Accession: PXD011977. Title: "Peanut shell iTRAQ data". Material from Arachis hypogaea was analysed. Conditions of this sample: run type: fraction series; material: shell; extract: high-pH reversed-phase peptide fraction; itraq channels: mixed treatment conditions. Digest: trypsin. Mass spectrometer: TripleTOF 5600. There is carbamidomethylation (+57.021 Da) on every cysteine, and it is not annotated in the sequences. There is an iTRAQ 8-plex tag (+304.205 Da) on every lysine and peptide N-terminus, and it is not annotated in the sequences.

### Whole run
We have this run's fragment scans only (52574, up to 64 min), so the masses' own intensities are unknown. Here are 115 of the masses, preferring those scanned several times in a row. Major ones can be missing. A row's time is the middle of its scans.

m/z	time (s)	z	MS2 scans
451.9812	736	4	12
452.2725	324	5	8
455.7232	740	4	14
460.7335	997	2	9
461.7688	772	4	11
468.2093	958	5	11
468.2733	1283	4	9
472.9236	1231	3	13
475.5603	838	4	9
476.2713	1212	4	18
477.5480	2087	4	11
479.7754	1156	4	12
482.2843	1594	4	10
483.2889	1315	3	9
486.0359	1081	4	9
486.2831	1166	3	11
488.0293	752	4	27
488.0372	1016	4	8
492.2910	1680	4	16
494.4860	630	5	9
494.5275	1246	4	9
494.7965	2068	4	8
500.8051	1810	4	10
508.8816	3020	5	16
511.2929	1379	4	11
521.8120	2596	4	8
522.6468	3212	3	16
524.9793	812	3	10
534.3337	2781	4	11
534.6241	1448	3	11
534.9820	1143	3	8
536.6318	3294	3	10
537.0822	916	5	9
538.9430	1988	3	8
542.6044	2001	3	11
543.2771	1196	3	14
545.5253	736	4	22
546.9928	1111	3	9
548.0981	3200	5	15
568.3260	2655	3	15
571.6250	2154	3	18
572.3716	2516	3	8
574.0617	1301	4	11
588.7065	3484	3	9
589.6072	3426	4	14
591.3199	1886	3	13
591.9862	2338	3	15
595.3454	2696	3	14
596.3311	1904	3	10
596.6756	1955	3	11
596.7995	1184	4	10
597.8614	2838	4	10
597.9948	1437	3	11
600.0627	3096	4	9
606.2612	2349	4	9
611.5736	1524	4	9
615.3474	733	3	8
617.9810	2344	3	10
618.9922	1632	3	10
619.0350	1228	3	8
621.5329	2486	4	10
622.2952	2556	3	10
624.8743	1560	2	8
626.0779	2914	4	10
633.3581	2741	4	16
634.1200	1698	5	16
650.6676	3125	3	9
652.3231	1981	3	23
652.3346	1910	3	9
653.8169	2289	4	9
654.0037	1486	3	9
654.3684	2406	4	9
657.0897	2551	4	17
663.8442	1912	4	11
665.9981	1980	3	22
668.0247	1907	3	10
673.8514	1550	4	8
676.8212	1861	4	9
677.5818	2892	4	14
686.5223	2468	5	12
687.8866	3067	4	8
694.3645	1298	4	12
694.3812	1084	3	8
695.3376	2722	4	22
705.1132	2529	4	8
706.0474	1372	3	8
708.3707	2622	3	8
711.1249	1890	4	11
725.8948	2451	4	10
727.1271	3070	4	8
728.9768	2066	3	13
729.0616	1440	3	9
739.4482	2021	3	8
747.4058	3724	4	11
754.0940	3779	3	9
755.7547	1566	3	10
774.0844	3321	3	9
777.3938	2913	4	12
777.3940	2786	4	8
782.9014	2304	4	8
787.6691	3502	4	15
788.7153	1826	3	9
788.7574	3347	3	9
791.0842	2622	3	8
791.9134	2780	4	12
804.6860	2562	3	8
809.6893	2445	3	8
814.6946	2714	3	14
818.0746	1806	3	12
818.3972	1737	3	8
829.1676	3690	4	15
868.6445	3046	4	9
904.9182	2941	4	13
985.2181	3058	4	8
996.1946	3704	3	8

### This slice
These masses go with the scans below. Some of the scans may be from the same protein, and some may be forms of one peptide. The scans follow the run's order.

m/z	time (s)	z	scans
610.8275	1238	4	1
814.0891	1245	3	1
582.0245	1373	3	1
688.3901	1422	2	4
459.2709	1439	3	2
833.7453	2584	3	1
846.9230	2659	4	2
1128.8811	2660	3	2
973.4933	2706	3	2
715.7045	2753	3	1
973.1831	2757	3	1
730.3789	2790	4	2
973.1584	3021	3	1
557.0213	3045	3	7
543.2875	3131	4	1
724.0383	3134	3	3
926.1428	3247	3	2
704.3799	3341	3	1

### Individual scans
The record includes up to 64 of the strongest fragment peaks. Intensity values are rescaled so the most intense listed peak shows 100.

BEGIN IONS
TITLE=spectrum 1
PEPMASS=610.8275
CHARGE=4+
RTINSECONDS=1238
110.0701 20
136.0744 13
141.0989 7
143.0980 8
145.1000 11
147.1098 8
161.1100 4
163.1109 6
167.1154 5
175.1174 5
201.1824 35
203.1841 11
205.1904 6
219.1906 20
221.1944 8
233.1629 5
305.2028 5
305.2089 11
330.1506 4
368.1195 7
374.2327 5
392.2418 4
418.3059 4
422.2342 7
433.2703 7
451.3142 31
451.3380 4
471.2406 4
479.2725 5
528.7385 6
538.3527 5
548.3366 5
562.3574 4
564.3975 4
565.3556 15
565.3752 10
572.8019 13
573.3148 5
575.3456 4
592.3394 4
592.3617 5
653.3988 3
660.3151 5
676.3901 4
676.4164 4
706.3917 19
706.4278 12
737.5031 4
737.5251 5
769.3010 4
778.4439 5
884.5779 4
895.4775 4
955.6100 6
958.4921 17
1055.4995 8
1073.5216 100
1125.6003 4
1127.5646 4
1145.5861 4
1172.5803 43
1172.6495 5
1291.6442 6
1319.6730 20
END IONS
Marked peaks:
451.31	y1 +K
565.36	y2 +N
895.48	y5 +DSQ
392.24	b1 +S
479.27	b2 +S
592.36	b3 +L
706.39	b4 +N
422.23	b5²⁺ +H
958.49	b6 +D
1073.52	b7 +D
1172.58	b8 +V
1319.67	b9 +F
548.34	y2-NH3
676.39	y3-NH3
471.24	b6-NH3²⁺
1055.50	b7-H2O
528.74	b7-NH3²⁺
368.12	internal HDD
110.07	imm. H
Possible sequences:
1. SSLNHDDVFILDSQNK [almost certain, 99%]

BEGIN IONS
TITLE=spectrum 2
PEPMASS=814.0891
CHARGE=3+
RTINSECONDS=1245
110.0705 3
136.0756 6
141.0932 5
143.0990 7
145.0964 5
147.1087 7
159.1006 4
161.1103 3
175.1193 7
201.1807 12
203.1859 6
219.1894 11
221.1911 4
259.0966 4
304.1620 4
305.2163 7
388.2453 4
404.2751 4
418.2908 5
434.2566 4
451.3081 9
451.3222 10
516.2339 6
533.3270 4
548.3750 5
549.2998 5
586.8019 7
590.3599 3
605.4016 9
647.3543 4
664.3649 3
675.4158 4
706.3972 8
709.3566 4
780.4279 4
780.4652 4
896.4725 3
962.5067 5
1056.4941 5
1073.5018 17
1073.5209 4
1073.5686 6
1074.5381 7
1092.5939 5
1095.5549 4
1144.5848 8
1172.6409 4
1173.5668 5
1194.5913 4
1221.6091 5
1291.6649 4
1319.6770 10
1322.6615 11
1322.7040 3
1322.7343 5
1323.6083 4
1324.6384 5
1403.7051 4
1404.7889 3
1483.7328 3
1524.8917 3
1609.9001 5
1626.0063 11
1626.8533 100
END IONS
The same neutral mass as scan 1, at another charge and at about the same time. Recurring here: that scan's b4, b7, b9 and y1.
Marked peaks:
451.32	y1 +K
780.47	y4 +SQN
706.40	b4
1073.52	b7 +HDD
586.80	b8²⁺ +V
1319.68	b9 +F
675.42	y3-H2O
1056.49	b7-NH3
1291.66	a9
110.07	imm. H
305.22	cleaved tag
Possible sequences:
1. SSLNHDDVFILDSQNK [highly likely, 90%]

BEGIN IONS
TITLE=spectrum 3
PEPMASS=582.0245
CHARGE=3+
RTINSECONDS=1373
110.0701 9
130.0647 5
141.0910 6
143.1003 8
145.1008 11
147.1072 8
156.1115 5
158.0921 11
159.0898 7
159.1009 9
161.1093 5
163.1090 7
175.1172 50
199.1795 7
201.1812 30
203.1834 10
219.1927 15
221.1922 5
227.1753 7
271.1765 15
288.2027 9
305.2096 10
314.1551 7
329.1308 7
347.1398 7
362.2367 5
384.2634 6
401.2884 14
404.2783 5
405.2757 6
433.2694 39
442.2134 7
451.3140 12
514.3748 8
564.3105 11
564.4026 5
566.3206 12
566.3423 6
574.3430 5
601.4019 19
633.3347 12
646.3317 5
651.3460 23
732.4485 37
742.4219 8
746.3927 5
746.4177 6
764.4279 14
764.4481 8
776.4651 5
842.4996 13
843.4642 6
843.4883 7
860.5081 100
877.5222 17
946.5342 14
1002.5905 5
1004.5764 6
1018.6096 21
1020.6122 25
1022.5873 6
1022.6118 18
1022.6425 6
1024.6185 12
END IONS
Marked peaks:
175.12	y1 +R
288.20	y2 +I
401.29	y3 +L
564.31	b2 +MQ
651.35	b3 +S
764.43	b4 +L
158.09	y1-NH3
271.18	y2-NH3
384.26	y3-NH3
633.33	b3-H2O
746.42	b4-H2O
Possible sequences:
1. MQSLKFLIR [highly likely, 90%]

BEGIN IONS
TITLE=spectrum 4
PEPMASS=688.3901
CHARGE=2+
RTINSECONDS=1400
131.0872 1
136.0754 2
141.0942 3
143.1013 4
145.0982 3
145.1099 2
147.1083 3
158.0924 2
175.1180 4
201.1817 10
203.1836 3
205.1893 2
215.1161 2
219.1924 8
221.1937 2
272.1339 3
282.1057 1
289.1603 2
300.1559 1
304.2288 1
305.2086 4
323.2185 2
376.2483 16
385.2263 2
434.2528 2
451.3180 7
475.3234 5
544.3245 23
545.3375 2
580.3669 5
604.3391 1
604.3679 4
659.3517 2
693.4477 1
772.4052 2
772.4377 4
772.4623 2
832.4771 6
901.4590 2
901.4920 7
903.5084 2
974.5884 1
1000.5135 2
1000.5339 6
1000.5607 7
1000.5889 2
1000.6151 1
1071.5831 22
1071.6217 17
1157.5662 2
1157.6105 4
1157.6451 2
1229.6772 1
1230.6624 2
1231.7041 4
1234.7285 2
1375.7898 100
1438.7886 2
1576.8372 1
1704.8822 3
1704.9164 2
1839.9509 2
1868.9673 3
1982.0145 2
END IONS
Marked peaks:
175.12	y1 +R
289.16	y3 +GG
544.32	y6 +AAL
659.35	y7 +D
772.44	y8 +L
901.46	y9 +E
1000.53	y10 +V
376.25	b1 +A
475.32	b2 +V
604.37	b3 +E
832.48	b5 +LD
903.51	b6 +A
158.09	y1-NH3
215.12	y2-NH3
272.13	y3-NH3
385.23	y4-NH3
1375.79	prec
300.16	internal LDA
Possible sequences:
1. AVELDAALGGR [almost certain, 99%]

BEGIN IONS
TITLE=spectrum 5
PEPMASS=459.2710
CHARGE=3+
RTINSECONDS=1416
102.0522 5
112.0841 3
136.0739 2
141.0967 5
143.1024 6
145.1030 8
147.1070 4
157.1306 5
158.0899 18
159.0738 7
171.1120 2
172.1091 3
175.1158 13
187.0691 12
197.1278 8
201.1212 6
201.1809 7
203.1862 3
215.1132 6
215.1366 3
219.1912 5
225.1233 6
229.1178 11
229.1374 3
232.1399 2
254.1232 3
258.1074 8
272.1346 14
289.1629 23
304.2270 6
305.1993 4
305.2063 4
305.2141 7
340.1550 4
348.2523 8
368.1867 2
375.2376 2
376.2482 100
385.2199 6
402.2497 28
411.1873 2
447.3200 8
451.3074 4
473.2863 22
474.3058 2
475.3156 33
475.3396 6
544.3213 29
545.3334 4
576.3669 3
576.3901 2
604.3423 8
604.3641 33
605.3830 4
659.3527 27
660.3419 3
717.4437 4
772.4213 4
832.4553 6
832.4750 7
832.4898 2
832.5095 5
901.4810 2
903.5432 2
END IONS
The same neutral mass as scan 4, in a different charge state and at about the same time. Recurring here: scan 4's b2, b3, b5, y1, y3, y6, y7 and y8.
Marked peaks:
175.12	y1 +R
232.14	y2 +G
289.16	y3 +G
402.25	y4 +L
473.29	y5 +A
544.32	y6 +A
659.35	y7 +D
772.42	y8 +L
901.48	y9 +E
376.25	b1 +A
475.32	b2 +V
604.36	b3 +E
717.44	b4 +L
832.48	b5 +D
158.09	y1-NH3
215.11	y2-NH3
272.13	y3-NH3
385.22	y4-NH3
348.25	a1
447.32	a2
576.37	a3
171.11	internal LG
229.12	internal VE
258.11	internal DAA
305.21	cleaved tag
Possible sequences:
1. AVELDAALGGR [almost certain, 99%]

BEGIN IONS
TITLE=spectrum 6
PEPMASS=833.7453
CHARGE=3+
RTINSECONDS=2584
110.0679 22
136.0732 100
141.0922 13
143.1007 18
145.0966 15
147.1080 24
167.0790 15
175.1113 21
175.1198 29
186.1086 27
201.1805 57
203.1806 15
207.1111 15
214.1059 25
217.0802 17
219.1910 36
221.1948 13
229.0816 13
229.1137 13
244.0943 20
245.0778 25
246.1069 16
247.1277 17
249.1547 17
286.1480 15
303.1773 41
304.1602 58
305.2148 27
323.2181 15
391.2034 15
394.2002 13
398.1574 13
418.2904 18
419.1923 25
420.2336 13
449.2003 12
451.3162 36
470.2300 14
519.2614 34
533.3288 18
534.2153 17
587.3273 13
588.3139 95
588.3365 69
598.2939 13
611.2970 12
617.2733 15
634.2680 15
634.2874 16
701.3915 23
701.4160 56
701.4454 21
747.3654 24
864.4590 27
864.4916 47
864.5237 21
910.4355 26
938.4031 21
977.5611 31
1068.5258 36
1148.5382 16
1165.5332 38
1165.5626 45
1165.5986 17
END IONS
Marked peaks:
175.12	y1 +R
303.18	y2 +Q
519.26	y4 +SE
634.29	y5 +D
747.37	y6 +L
910.44	y7 +Y
1068.53	y9 +SA
1165.56	y10 +P
588.34	b3 +PAD
701.42	b4 +I
864.49	b5 +Y
977.56	b6 +L
286.15	y2-NH3
1148.54	y10-NH3
136.07	imm. Y
305.21	cleaved tag
Possible sequences:
1. PADIYLIDEPSAYLDSEQR [almost certain, 99%]

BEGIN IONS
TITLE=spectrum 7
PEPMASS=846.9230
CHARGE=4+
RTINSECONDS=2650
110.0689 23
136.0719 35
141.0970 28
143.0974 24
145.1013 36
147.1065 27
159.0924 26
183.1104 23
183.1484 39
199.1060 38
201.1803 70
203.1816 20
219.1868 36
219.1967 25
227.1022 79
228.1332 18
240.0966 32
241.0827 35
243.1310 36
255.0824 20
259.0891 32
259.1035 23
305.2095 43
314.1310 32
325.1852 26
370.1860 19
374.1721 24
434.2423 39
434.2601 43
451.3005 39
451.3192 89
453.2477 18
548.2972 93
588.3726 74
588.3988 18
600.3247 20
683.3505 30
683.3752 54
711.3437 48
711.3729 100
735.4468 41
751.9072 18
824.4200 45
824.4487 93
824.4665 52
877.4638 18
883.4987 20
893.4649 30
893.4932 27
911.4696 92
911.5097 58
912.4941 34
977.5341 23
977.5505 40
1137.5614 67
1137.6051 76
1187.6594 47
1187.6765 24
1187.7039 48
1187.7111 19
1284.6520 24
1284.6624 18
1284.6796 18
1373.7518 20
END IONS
Marked peaks:
451.32	y1 +K
588.37	y2 +H
735.45	y3 +F
977.55	y5 +NQ
1187.68	y7 +PI
1373.75	y9 +AD
751.91	y10²⁺ +E
434.26	b1 +E
548.30	b2 +N
711.37	b3 +Y
824.45	b4 +I
911.47	b5 +S
1137.56	b7 +PE
1284.65	b8 +F
1284.68	y8-H2O
893.46	b5-H2O
683.38	a3
325.19	internal PIN
374.17	internal PEF
453.25	internal PINQ
110.07	imm. H
Possible sequences:
1. ENYISPEFLEEQVEADPINQFHK [almost certain, 99%]

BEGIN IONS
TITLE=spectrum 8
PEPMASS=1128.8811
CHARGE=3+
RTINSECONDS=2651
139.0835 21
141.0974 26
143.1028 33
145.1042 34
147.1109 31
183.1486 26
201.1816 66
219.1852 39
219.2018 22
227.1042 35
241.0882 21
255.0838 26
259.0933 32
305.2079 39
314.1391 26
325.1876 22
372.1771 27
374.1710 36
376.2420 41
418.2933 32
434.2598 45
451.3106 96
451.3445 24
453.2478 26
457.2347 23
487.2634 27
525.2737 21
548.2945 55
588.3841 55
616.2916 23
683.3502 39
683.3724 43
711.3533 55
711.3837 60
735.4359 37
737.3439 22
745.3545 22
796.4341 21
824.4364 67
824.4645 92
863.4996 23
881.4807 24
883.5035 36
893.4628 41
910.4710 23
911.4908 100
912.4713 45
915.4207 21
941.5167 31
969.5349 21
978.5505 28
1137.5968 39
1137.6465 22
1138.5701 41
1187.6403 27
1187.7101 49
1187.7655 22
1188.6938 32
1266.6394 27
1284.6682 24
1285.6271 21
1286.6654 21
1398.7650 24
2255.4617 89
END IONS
The same neutral mass as scan 7, at another charge and at about the same time. Shared peaks include that scan's b1, b2, b4, b5, y1, y2 and y3.
Marked peaks:
451.31	y1 +K
588.38	y2 +H
735.44	y3 +F
863.50	y4 +Q
434.26	b1 +E
548.29	b2 +N
711.35	b3 +Y
824.44	b4 +I
911.49	b5 +S
1284.67	y8-H2O
893.46	b5-H2O
1266.64	b8-H2O
683.37	a3
325.19	internal PIN
372.18	internal LEE
374.17	internal PEF
616.29	internal PEFLE
305.21	cleaved tag
Possible sequences:
1. ENYISPEFLEEQVEADPINQFHK [highly likely, 90%]

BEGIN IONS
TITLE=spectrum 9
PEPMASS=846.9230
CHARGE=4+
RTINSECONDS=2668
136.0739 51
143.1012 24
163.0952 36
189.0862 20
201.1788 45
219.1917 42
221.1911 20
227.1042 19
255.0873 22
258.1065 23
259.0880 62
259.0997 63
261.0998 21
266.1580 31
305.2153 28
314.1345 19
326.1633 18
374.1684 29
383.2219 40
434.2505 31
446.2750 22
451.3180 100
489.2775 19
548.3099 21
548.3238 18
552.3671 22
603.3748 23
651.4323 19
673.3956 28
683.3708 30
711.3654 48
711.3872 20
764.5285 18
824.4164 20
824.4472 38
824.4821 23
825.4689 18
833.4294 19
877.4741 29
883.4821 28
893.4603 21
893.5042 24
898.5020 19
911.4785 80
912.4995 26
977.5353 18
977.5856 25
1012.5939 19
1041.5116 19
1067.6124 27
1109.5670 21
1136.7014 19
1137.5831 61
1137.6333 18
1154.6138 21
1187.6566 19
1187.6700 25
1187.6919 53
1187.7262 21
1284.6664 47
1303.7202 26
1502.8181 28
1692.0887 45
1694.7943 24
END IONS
Same precursor as scan 7 and at about the same time. The peaks in common include that scan's b3, b4, b5, b7, b8, y1, y5 and y7.
Marked peaks:
451.32	y1 +K
977.54	y5
489.28	y5²⁺
1187.69	y7 +PI
1502.82	y10 +EAD
434.25	b1 +E
711.37	b3 +NY
824.45	b4 +I
911.48	b5 +S
1137.58	b7 +PE
1284.67	b8 +F
893.46	b5-H2O
683.37	a3
883.48	a5
314.13	internal SPE
136.07	imm. Y
305.22	cleaved tag
Possible sequences:
1. ENYISPEFLEEQVEADPINQFHK [highly likely, 90%]

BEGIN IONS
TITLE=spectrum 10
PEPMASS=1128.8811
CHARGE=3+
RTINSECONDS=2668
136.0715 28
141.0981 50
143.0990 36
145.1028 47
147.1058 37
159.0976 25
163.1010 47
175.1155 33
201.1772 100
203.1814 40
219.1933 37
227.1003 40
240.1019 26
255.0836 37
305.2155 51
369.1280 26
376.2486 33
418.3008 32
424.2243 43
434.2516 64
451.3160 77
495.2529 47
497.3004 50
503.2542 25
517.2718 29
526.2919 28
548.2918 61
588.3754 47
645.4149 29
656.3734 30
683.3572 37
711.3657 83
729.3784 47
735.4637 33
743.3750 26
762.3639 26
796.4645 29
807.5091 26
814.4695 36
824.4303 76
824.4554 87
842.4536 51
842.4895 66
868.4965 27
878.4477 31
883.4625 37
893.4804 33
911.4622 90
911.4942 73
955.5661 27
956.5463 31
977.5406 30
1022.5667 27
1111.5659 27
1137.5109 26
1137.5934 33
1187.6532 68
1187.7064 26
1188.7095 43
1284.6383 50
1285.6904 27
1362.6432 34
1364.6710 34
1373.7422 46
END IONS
Same precursor as scan 8 and at about the same time. The peaks in common include scan 8's b1, b2, b3, b4, y1 and y2.
Marked peaks:
451.32	y1 +K
588.38	y2 +H
977.54	y5 +NQF
1187.71	y7 +PI
1373.74	y9 +AD
434.25	b1 +E
548.29	b2 +N
711.37	b3 +Y
824.46	b4 +I
911.46	b5 +S
1137.59	b7 +PE
1284.64	b8 +F
1285.69	y8-NH3
743.38	y10-NH3²⁺
893.48	b5-H2O
683.36	a3
Possible sequences:
1. ENYISPEFLEEQVEADPINQFHK [almost certain, 99%]

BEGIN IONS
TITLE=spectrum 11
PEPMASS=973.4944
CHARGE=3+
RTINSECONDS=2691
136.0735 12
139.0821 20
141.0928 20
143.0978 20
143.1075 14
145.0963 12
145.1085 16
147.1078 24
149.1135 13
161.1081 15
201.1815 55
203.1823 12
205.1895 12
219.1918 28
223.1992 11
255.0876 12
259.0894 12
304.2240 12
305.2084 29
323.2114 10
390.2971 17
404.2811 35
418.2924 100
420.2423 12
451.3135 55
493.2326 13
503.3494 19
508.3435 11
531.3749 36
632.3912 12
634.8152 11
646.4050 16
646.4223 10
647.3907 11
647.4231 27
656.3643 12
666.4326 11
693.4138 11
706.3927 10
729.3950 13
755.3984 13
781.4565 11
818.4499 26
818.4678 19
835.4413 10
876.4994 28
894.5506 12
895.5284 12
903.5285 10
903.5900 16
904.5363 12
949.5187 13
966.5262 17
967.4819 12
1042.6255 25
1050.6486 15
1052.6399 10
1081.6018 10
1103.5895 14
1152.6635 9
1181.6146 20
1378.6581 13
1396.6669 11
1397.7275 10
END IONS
Marked peaks:
451.31	y1 +K
508.34	y2 +G
967.48	y7
404.28	b1 +V
503.35	b2 +V
632.39	b3 +E
818.45	b5 +GE
1181.61	b8 +FTD
1396.67	b10 +SQ
1378.66	b10-H2O
Possible sequences:
1. VVEGEFTDSQIVVMLGEN[Deamidated]GTGK [about even, 50%]
2. VVEGEFTDSQIVVMLGENGTGK selected as M+1 [less likely, 20%]

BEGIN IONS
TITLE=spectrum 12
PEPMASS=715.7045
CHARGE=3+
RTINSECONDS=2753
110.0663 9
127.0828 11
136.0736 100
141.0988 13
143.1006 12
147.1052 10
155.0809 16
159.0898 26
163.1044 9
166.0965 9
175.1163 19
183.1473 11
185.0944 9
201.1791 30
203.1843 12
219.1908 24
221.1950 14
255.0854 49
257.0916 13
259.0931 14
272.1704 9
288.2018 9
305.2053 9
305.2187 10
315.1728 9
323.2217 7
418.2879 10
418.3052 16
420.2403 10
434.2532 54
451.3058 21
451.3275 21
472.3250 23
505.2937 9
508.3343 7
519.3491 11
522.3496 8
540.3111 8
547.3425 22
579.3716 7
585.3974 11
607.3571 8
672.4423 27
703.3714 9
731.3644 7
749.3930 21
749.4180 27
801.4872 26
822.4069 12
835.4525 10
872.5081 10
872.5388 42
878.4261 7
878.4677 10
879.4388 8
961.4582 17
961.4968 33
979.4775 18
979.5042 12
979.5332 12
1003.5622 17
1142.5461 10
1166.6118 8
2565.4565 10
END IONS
Marked peaks:
175.12	y1 +R
288.20	y2 +I
472.33	y4 +AL
585.40	y5 +I
672.44	y6 +S
801.49	y7 +E
872.51	y8 +A
1003.56	y9 +M
1166.61	y10 +Y
434.25	b1 +E
547.34	b2 +I
749.39	b4 +SD
878.43	b5 +E
979.48	b6 +T
1142.55	b7 +Y
961.50	b6-H2O
519.35	a2
136.07	imm. Y
Possible sequences:
1. EISDETYMAESIALIR [almost certain, 99%]

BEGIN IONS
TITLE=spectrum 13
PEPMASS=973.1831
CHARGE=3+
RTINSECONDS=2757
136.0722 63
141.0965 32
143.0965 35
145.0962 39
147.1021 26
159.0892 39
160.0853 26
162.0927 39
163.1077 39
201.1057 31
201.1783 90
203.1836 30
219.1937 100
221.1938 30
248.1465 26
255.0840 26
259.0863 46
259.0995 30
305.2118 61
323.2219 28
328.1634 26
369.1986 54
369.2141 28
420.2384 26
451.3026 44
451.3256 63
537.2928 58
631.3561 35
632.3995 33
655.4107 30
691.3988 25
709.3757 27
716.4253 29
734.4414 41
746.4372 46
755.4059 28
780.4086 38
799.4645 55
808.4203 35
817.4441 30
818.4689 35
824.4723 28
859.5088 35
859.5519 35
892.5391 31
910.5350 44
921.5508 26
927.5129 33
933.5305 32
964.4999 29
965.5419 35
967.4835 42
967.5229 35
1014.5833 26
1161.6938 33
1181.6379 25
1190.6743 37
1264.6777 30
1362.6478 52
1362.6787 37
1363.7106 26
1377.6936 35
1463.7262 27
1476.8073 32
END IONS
Marked peaks:
451.33	y1 +K
817.44	b11²⁺
808.42	b11-H2O²⁺
967.52	prec-NH3³⁺
305.21	cleaved tag
Possible sequences:
1. NDNAGPSKSGPTFCPRTAK [less likely, 25%]
2. VVEGEFTDSQIVVMLGENGTGK [less likely, 25%]

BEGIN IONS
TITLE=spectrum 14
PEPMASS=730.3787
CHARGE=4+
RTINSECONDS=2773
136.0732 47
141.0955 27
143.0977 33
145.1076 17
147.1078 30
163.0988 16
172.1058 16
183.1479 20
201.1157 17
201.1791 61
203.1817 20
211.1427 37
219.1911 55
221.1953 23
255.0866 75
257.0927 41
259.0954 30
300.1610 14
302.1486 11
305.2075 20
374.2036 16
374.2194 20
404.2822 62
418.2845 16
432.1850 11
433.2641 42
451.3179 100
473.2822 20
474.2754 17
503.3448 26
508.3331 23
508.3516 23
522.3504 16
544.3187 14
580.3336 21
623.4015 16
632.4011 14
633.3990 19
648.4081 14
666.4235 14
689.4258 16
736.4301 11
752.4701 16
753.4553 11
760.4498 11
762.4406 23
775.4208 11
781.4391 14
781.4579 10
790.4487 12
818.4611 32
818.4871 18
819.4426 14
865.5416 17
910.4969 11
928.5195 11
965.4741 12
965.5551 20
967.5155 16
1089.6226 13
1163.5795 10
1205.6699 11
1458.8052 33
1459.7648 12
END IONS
Marked peaks:
451.32	y1 +K
508.33	y2 +G
781.44	y5 +N[Deamidated]GT
967.52	y7 +GE
404.28	b1 +V
503.34	b2 +V
632.40	b3 +E
689.43	b4 +G
818.46	b5 +E
648.41	y4-H2O
1163.58	b8-H2O
1459.76	prec²⁺
Possible sequences:
1. VVEGEFTDSQIVVMLGEN[Deamidated]GTGK [highly likely, 90%]

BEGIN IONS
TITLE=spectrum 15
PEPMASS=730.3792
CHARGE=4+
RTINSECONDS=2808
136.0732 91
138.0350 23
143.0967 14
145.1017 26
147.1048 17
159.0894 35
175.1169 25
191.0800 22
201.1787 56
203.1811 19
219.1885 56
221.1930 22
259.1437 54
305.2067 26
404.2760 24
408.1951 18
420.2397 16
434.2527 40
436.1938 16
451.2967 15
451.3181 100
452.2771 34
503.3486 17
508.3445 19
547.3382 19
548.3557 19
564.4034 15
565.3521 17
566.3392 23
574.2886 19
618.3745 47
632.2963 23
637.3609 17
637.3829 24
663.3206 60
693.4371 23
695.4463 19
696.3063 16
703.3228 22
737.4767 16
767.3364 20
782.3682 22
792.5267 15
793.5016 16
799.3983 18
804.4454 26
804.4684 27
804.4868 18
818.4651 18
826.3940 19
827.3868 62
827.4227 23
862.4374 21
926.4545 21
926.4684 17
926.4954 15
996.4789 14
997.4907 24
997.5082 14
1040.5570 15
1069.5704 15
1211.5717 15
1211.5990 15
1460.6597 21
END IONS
Marked peaks:
451.32	y1 +K
508.34	y2 +G
404.28	b1 +V
503.35	b2 +V
818.47	b5 +EGE
Possible sequences:
1. VVEGEFTDSQIVVMLGEN[Deamidated]GTGK [less likely, 20%]
2. VVEGEFTDSQIVVMLGENGTGK selected as M+1 [less likely, 10%]

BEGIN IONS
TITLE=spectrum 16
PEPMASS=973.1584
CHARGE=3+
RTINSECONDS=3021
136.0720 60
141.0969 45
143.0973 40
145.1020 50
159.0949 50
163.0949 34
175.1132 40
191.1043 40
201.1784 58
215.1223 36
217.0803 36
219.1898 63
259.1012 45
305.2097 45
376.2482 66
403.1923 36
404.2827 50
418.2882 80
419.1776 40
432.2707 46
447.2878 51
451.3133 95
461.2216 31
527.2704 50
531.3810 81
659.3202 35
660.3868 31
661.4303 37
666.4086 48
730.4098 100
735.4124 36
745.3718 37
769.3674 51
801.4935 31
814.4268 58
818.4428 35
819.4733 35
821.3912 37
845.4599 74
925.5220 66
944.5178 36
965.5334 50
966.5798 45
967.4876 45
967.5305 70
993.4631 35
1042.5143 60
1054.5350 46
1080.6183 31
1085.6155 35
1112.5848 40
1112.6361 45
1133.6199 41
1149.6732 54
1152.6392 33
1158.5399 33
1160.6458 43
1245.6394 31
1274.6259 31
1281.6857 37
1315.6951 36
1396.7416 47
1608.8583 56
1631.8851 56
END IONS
Relative to scan 14, this peptide measures about 1.03 Da lighter. Recurring here: that scan's b1, b5 and y1.
Marked peaks:
451.31	y1 +K
666.41	y4 +GTG
404.28	b1 +V
818.44	b5
965.53	b6 +F
1608.86	b12
1631.89	y13-H2O
Possible sequences:
1. VVEGEFTDSQIVVMLGENGTGK [highly likely, 90%]

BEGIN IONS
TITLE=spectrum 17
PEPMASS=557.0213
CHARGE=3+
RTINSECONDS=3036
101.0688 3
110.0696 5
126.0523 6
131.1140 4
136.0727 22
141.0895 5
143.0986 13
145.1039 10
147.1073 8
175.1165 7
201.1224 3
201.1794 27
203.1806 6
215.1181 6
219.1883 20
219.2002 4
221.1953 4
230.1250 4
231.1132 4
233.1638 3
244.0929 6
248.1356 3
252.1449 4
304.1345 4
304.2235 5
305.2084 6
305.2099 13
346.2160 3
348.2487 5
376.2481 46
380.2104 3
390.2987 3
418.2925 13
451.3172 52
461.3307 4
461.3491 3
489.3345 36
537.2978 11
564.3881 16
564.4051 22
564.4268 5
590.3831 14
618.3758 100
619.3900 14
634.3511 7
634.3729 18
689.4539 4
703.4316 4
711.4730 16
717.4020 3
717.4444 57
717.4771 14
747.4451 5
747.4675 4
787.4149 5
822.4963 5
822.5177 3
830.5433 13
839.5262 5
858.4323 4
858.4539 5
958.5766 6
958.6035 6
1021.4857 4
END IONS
Marked peaks:
451.32	y1 +K
564.41	y2 +L
711.47	y3 +F
839.53	y4 +Q
376.25	b1 +A
489.33	b2 +L
618.38	b3 +E
717.44	b4 +V
830.54	b5 +I
958.58	b6 +Q
822.50	y4-NH3
348.25	a1
461.33	a2
590.38	a3
689.45	a4
305.21	cleaved tag
Possible sequences:
1. ALEVIQFLK [almost certain, 99%]

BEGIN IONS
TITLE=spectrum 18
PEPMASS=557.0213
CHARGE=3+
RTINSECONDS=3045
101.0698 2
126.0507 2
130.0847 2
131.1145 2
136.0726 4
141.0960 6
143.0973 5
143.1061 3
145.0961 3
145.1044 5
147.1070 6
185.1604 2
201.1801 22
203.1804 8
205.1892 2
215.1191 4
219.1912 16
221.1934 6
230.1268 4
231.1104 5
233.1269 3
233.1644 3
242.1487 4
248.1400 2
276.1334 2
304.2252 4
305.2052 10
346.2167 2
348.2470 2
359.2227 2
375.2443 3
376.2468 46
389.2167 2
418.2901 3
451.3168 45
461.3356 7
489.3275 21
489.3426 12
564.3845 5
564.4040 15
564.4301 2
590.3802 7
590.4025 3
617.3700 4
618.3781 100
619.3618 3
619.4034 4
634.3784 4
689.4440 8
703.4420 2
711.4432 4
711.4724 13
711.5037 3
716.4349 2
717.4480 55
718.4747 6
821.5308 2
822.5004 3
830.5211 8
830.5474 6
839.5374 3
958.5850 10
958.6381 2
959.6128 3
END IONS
The same precursor as scan 17 and at about the same time. Shared peaks include scan 17's b2, b3, b4, b6, y1, y2, y3 and y4.
Marked peaks:
451.32	y1 +K
564.40	y2 +L
711.47	y3 +F
839.54	y4 +Q
376.25	b1 +A
489.33	b2 +L
618.38	b3 +E
717.45	b4 +V
830.52	b5 +I
958.59	b6 +Q
822.50	y4-NH3
461.34	a2
590.38	a3
242.15	internal IQ
248.14	internal QF-CO
276.13	internal QF
389.22	internal IQF
101.07	imm. Q
Possible sequences:
1. ALEVIQFLK [almost certain, 99%]

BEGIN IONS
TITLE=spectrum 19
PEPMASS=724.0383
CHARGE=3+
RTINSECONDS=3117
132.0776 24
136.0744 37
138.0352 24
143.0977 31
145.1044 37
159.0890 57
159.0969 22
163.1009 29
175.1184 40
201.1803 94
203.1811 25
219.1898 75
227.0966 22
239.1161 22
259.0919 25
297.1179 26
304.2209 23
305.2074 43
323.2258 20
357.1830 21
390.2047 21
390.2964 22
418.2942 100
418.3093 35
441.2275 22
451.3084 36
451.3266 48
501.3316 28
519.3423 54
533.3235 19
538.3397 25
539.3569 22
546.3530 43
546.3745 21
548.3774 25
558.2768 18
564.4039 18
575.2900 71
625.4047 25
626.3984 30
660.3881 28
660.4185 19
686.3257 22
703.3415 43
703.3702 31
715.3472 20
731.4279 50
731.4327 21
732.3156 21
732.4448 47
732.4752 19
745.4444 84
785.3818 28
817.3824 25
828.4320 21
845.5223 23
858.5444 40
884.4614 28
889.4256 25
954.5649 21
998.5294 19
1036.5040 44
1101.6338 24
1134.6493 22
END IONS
Marked peaks:
175.12	y1 +R
390.20	y3 +QS
575.29	y5 +GQ
703.34	y6 +Q
889.43	y7 +W
1036.50	y8 +F
418.29	b1 +L
519.34	b2 +T
745.44	b4 +PE
1134.65	b7 +LFE
686.33	y6-NH3
817.38	y13-H2O²⁺
501.33	b2-H2O
390.30	a1
159.09	imm. W
Possible sequences:
1. LTPELFEFWQGQQSR [almost certain, 99%]

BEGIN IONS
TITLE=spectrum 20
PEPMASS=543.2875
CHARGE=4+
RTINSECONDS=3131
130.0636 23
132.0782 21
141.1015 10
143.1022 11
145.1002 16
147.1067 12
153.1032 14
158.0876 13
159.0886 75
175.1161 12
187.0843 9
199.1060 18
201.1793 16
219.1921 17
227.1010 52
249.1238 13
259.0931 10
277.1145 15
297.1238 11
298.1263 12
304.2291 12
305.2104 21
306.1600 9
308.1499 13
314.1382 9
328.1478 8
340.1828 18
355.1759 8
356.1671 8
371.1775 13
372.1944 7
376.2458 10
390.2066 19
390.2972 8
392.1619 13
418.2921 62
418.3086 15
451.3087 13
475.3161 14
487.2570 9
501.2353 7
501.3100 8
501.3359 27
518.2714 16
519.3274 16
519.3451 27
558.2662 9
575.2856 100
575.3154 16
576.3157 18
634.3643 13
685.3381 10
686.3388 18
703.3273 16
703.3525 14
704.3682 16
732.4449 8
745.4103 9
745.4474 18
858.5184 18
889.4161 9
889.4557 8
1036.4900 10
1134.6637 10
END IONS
The same neutral mass as scan 19, in a different charge state and at about the same time. Recurring here: that scan's b2, b4, y1, y3, y5, y6, y7 and y8.
Marked peaks:
175.12	y1 +R
390.21	y3 +QS
518.27	y4 +Q
575.29	y5 +G
703.35	y6 +Q
889.42	y7 +W
1036.49	y8 +F
418.29	b1 +L
519.35	b2 +T
745.45	b4 +PE
858.52	b5 +L
372.19	y3-H2O
501.24	y4-NH3
558.27	y5-NH3
685.34	y6-H2O
501.34	b2-H2O
390.30	a1
328.15	internal TPE
340.18	internal PEL
159.09	imm. W
305.21	cleaved tag
Possible sequences:
1. LTPELFEFWQGQQSR [almost certain, 99%]

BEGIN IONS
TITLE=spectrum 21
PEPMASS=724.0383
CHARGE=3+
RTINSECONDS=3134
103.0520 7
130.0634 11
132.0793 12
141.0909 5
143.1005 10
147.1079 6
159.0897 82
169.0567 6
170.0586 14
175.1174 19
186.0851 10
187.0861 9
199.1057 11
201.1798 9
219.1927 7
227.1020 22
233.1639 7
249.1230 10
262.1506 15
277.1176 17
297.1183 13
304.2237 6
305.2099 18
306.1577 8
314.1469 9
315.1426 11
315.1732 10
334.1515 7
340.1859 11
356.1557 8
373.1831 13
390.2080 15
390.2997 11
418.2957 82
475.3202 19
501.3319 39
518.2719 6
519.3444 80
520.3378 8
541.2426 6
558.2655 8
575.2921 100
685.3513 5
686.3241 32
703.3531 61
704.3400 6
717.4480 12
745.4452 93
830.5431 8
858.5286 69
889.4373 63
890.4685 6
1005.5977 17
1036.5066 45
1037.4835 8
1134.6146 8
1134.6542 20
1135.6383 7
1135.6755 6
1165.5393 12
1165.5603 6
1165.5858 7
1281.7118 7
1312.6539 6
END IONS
Same precursor as scan 19 and at about the same time. Recurring here: that scan's b4, b7, y1, y3, y5, y6, y7 and y8.
Marked peaks:
175.12	y1 +R
262.15	y2 +S
390.21	y3 +Q
518.27	y4 +Q
575.29	y5 +G
703.35	y6 +Q
889.44	y7 +W
1036.51	y8 +F
1165.54	y9 +E
418.30	b1 +L
519.34	b2 +T
745.45	b4 +PE
858.53	b5 +L
1005.60	b6 +F
1134.65	b7 +E
1281.71	b8 +F
373.18	y3-NH3
558.27	y5-NH3
685.35	y6-H2O
686.32	y6-NH3
704.34	y11-H2O²⁺
501.33	b2-H2O
390.30	a1
717.45	a4
227.10	internal PE
249.12	internal FE-CO
277.12	internal FE
314.15	internal QGQ
340.19	internal PEL
159.09	imm. W
Possible sequences:
1. LTPELFEFWQGQQSR [almost certain, 99%]

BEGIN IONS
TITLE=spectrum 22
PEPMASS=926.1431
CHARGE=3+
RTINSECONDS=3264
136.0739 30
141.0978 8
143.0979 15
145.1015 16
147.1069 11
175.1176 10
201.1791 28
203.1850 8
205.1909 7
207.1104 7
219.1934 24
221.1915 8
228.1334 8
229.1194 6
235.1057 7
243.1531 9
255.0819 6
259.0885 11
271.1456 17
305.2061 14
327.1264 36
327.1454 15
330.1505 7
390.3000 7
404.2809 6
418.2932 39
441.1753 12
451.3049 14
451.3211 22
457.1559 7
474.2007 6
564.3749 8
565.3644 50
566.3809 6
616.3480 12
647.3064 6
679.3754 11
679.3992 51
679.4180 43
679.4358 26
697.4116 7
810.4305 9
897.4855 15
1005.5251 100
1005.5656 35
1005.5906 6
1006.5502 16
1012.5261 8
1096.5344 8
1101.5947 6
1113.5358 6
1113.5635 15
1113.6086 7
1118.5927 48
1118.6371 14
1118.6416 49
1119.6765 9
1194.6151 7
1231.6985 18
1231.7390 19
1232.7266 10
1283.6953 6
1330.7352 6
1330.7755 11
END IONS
Marked peaks:
451.32	y1 +K
810.43	y4 +NMN
897.49	y5 +S
1113.56	y7 +TD
418.29	b1 +L
565.36	b2 +F
679.40	b3 +N
1005.53	b6 +PND
1118.59	b7 +L
1231.70	b8 +L
1330.78	b9 +V
679.38	y3-NH3
1096.53	y7-NH3
1194.62	y8-H2O
1101.59	b7-NH3
390.30	a1
207.11	internal YA-CO
229.12	internal DL
235.11	internal YA
441.18	internal NPND
136.07	imm. Y
Possible sequences:
1. LFNPNDLLVYAVTDSNMNK [almost certain, 99%]

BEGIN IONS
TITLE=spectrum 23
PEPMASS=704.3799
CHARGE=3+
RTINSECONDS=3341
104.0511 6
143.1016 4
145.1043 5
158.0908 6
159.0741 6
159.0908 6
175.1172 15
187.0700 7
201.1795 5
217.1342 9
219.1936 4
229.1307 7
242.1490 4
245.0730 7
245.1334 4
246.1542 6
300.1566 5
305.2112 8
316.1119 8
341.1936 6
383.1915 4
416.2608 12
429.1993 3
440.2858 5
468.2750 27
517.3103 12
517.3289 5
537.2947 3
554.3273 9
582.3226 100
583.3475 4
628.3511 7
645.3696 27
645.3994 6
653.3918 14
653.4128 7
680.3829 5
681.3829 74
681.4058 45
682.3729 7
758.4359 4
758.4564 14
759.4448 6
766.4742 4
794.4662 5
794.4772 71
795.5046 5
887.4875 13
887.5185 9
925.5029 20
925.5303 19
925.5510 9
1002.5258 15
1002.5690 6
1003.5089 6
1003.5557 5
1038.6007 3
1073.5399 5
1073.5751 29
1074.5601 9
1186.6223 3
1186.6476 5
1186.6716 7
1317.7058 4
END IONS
Marked peaks:
175.12	y1 +R
246.15	y2 +A
416.26	y4 +GL
517.31	y5 +T
645.37	y6 +Q
758.46	y7 +I
887.49	y8 +E
1002.53	y9 +D
1073.58	y10 +A
1186.65	y11 +I
1317.71	y12 +M
468.28	b1 +Y
582.32	b2 +N
681.38	b3 +V
794.47	b4 +L
925.50	b5 +M
1038.60	b6 +I
158.09	y1-NH3
229.13	y2-NH3
628.35	y6-NH3
440.29	a1
554.33	a2
653.39	a3
766.47	a4
187.07	internal AD
242.15	internal IQ
245.13	internal LM
300.16	internal IAD
316.11	internal ADE
429.20	internal IADE
104.05	imm. M
305.21	cleaved tag
Possible sequences:
1. YNVLMIADEIQTGLAR [almost certain, 99%]

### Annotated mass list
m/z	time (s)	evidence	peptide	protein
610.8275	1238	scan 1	SSLNHDDVFILDSQNK	HP domain-containing protein (A0A445E0T2)
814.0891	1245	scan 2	SSLNHDDVFILDSQNK	HP domain-containing protein (A0A445E0T2)
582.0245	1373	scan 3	MQSLKFLIR	-
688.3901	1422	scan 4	AVELDAALGGR	HP domain-containing protein (A0A445E0T2)
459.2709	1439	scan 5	AVELDAALGGR	HP domain-containing protein (A0A445E0T2)
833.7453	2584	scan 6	PADIYLIDEPSAYLDSEQR	ABC transporter E family member (A0A444WV33)
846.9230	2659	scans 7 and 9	ENYISPEFLEEQVEADPINQFHK	NAD(P)H-hydrate epimerase (A0A445BTK6)
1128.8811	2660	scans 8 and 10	ENYISPEFLEEQVEADPINQFHK	NAD(P)H-hydrate epimerase (A0A445BTK6)
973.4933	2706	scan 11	VVEGEFTDSQIVVMLGEN[Deamidated]GTGK (uncertain)	ABC transporter E family member (A0A444WV33), if the peptide is right
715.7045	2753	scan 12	EISDETYMAESIALIR	HP domain-containing protein (A0A445E0T2)
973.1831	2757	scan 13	NDNAGPSKSGPTFCPRTAK (only a guess)	-
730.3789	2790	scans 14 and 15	VVEGEFTDSQIVVMLGEN[Deamidated]GTGK	ABC transporter E family member (A0A444WV33)
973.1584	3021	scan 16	VVEGEFTDSQIVVMLGENGTGK	ABC transporter E family member (A0A444WV33)
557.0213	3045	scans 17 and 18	ALEVIQFLK	HP domain-containing protein (A0A445E0T2)
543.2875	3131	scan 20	LTPELFEFWQGQQSR	NAD(P)H-hydrate epimerase (A0A445BTK6)
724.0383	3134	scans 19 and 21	LTPELFEFWQGQQSR	NAD(P)H-hydrate epimerase (A0A445BTK6)
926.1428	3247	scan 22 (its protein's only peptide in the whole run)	LFNPNDLLVYAVTDSNMNK	Uncharacterized protein (A0A444ZC06) (rests on one peptide)
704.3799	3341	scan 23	YNVLMIADEIQTGLAR	Uncharacterized protein (A0A445DTJ5)

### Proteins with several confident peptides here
- Scans 1, 2, 4, 5, 12, 17 and 18: 4 peptides of HP domain-containing protein (Ahy_A03g015563, A0A445E0T2). These scans cover residues 85-95, 160-175, 192-200 and 510-525 of its 970 residues.
- Scans 6, 14 and 16: 2 peptides of ABC transporter E family member (Ahy_Scaffold1g107279, A0A444WV33). These scans cover residues 366-387 and 486-504 of its 606 residues. Scans 11 and 15 may belong here too.
- Scans 7, 8, 9, 10, 19, 20 and 21: 2 peptides of NAD(P)H-hydrate epimerase (Ahy_A08g038486, A0A445BTK6). These scans cover residues 336-358 and 488-502 of its 529 residues.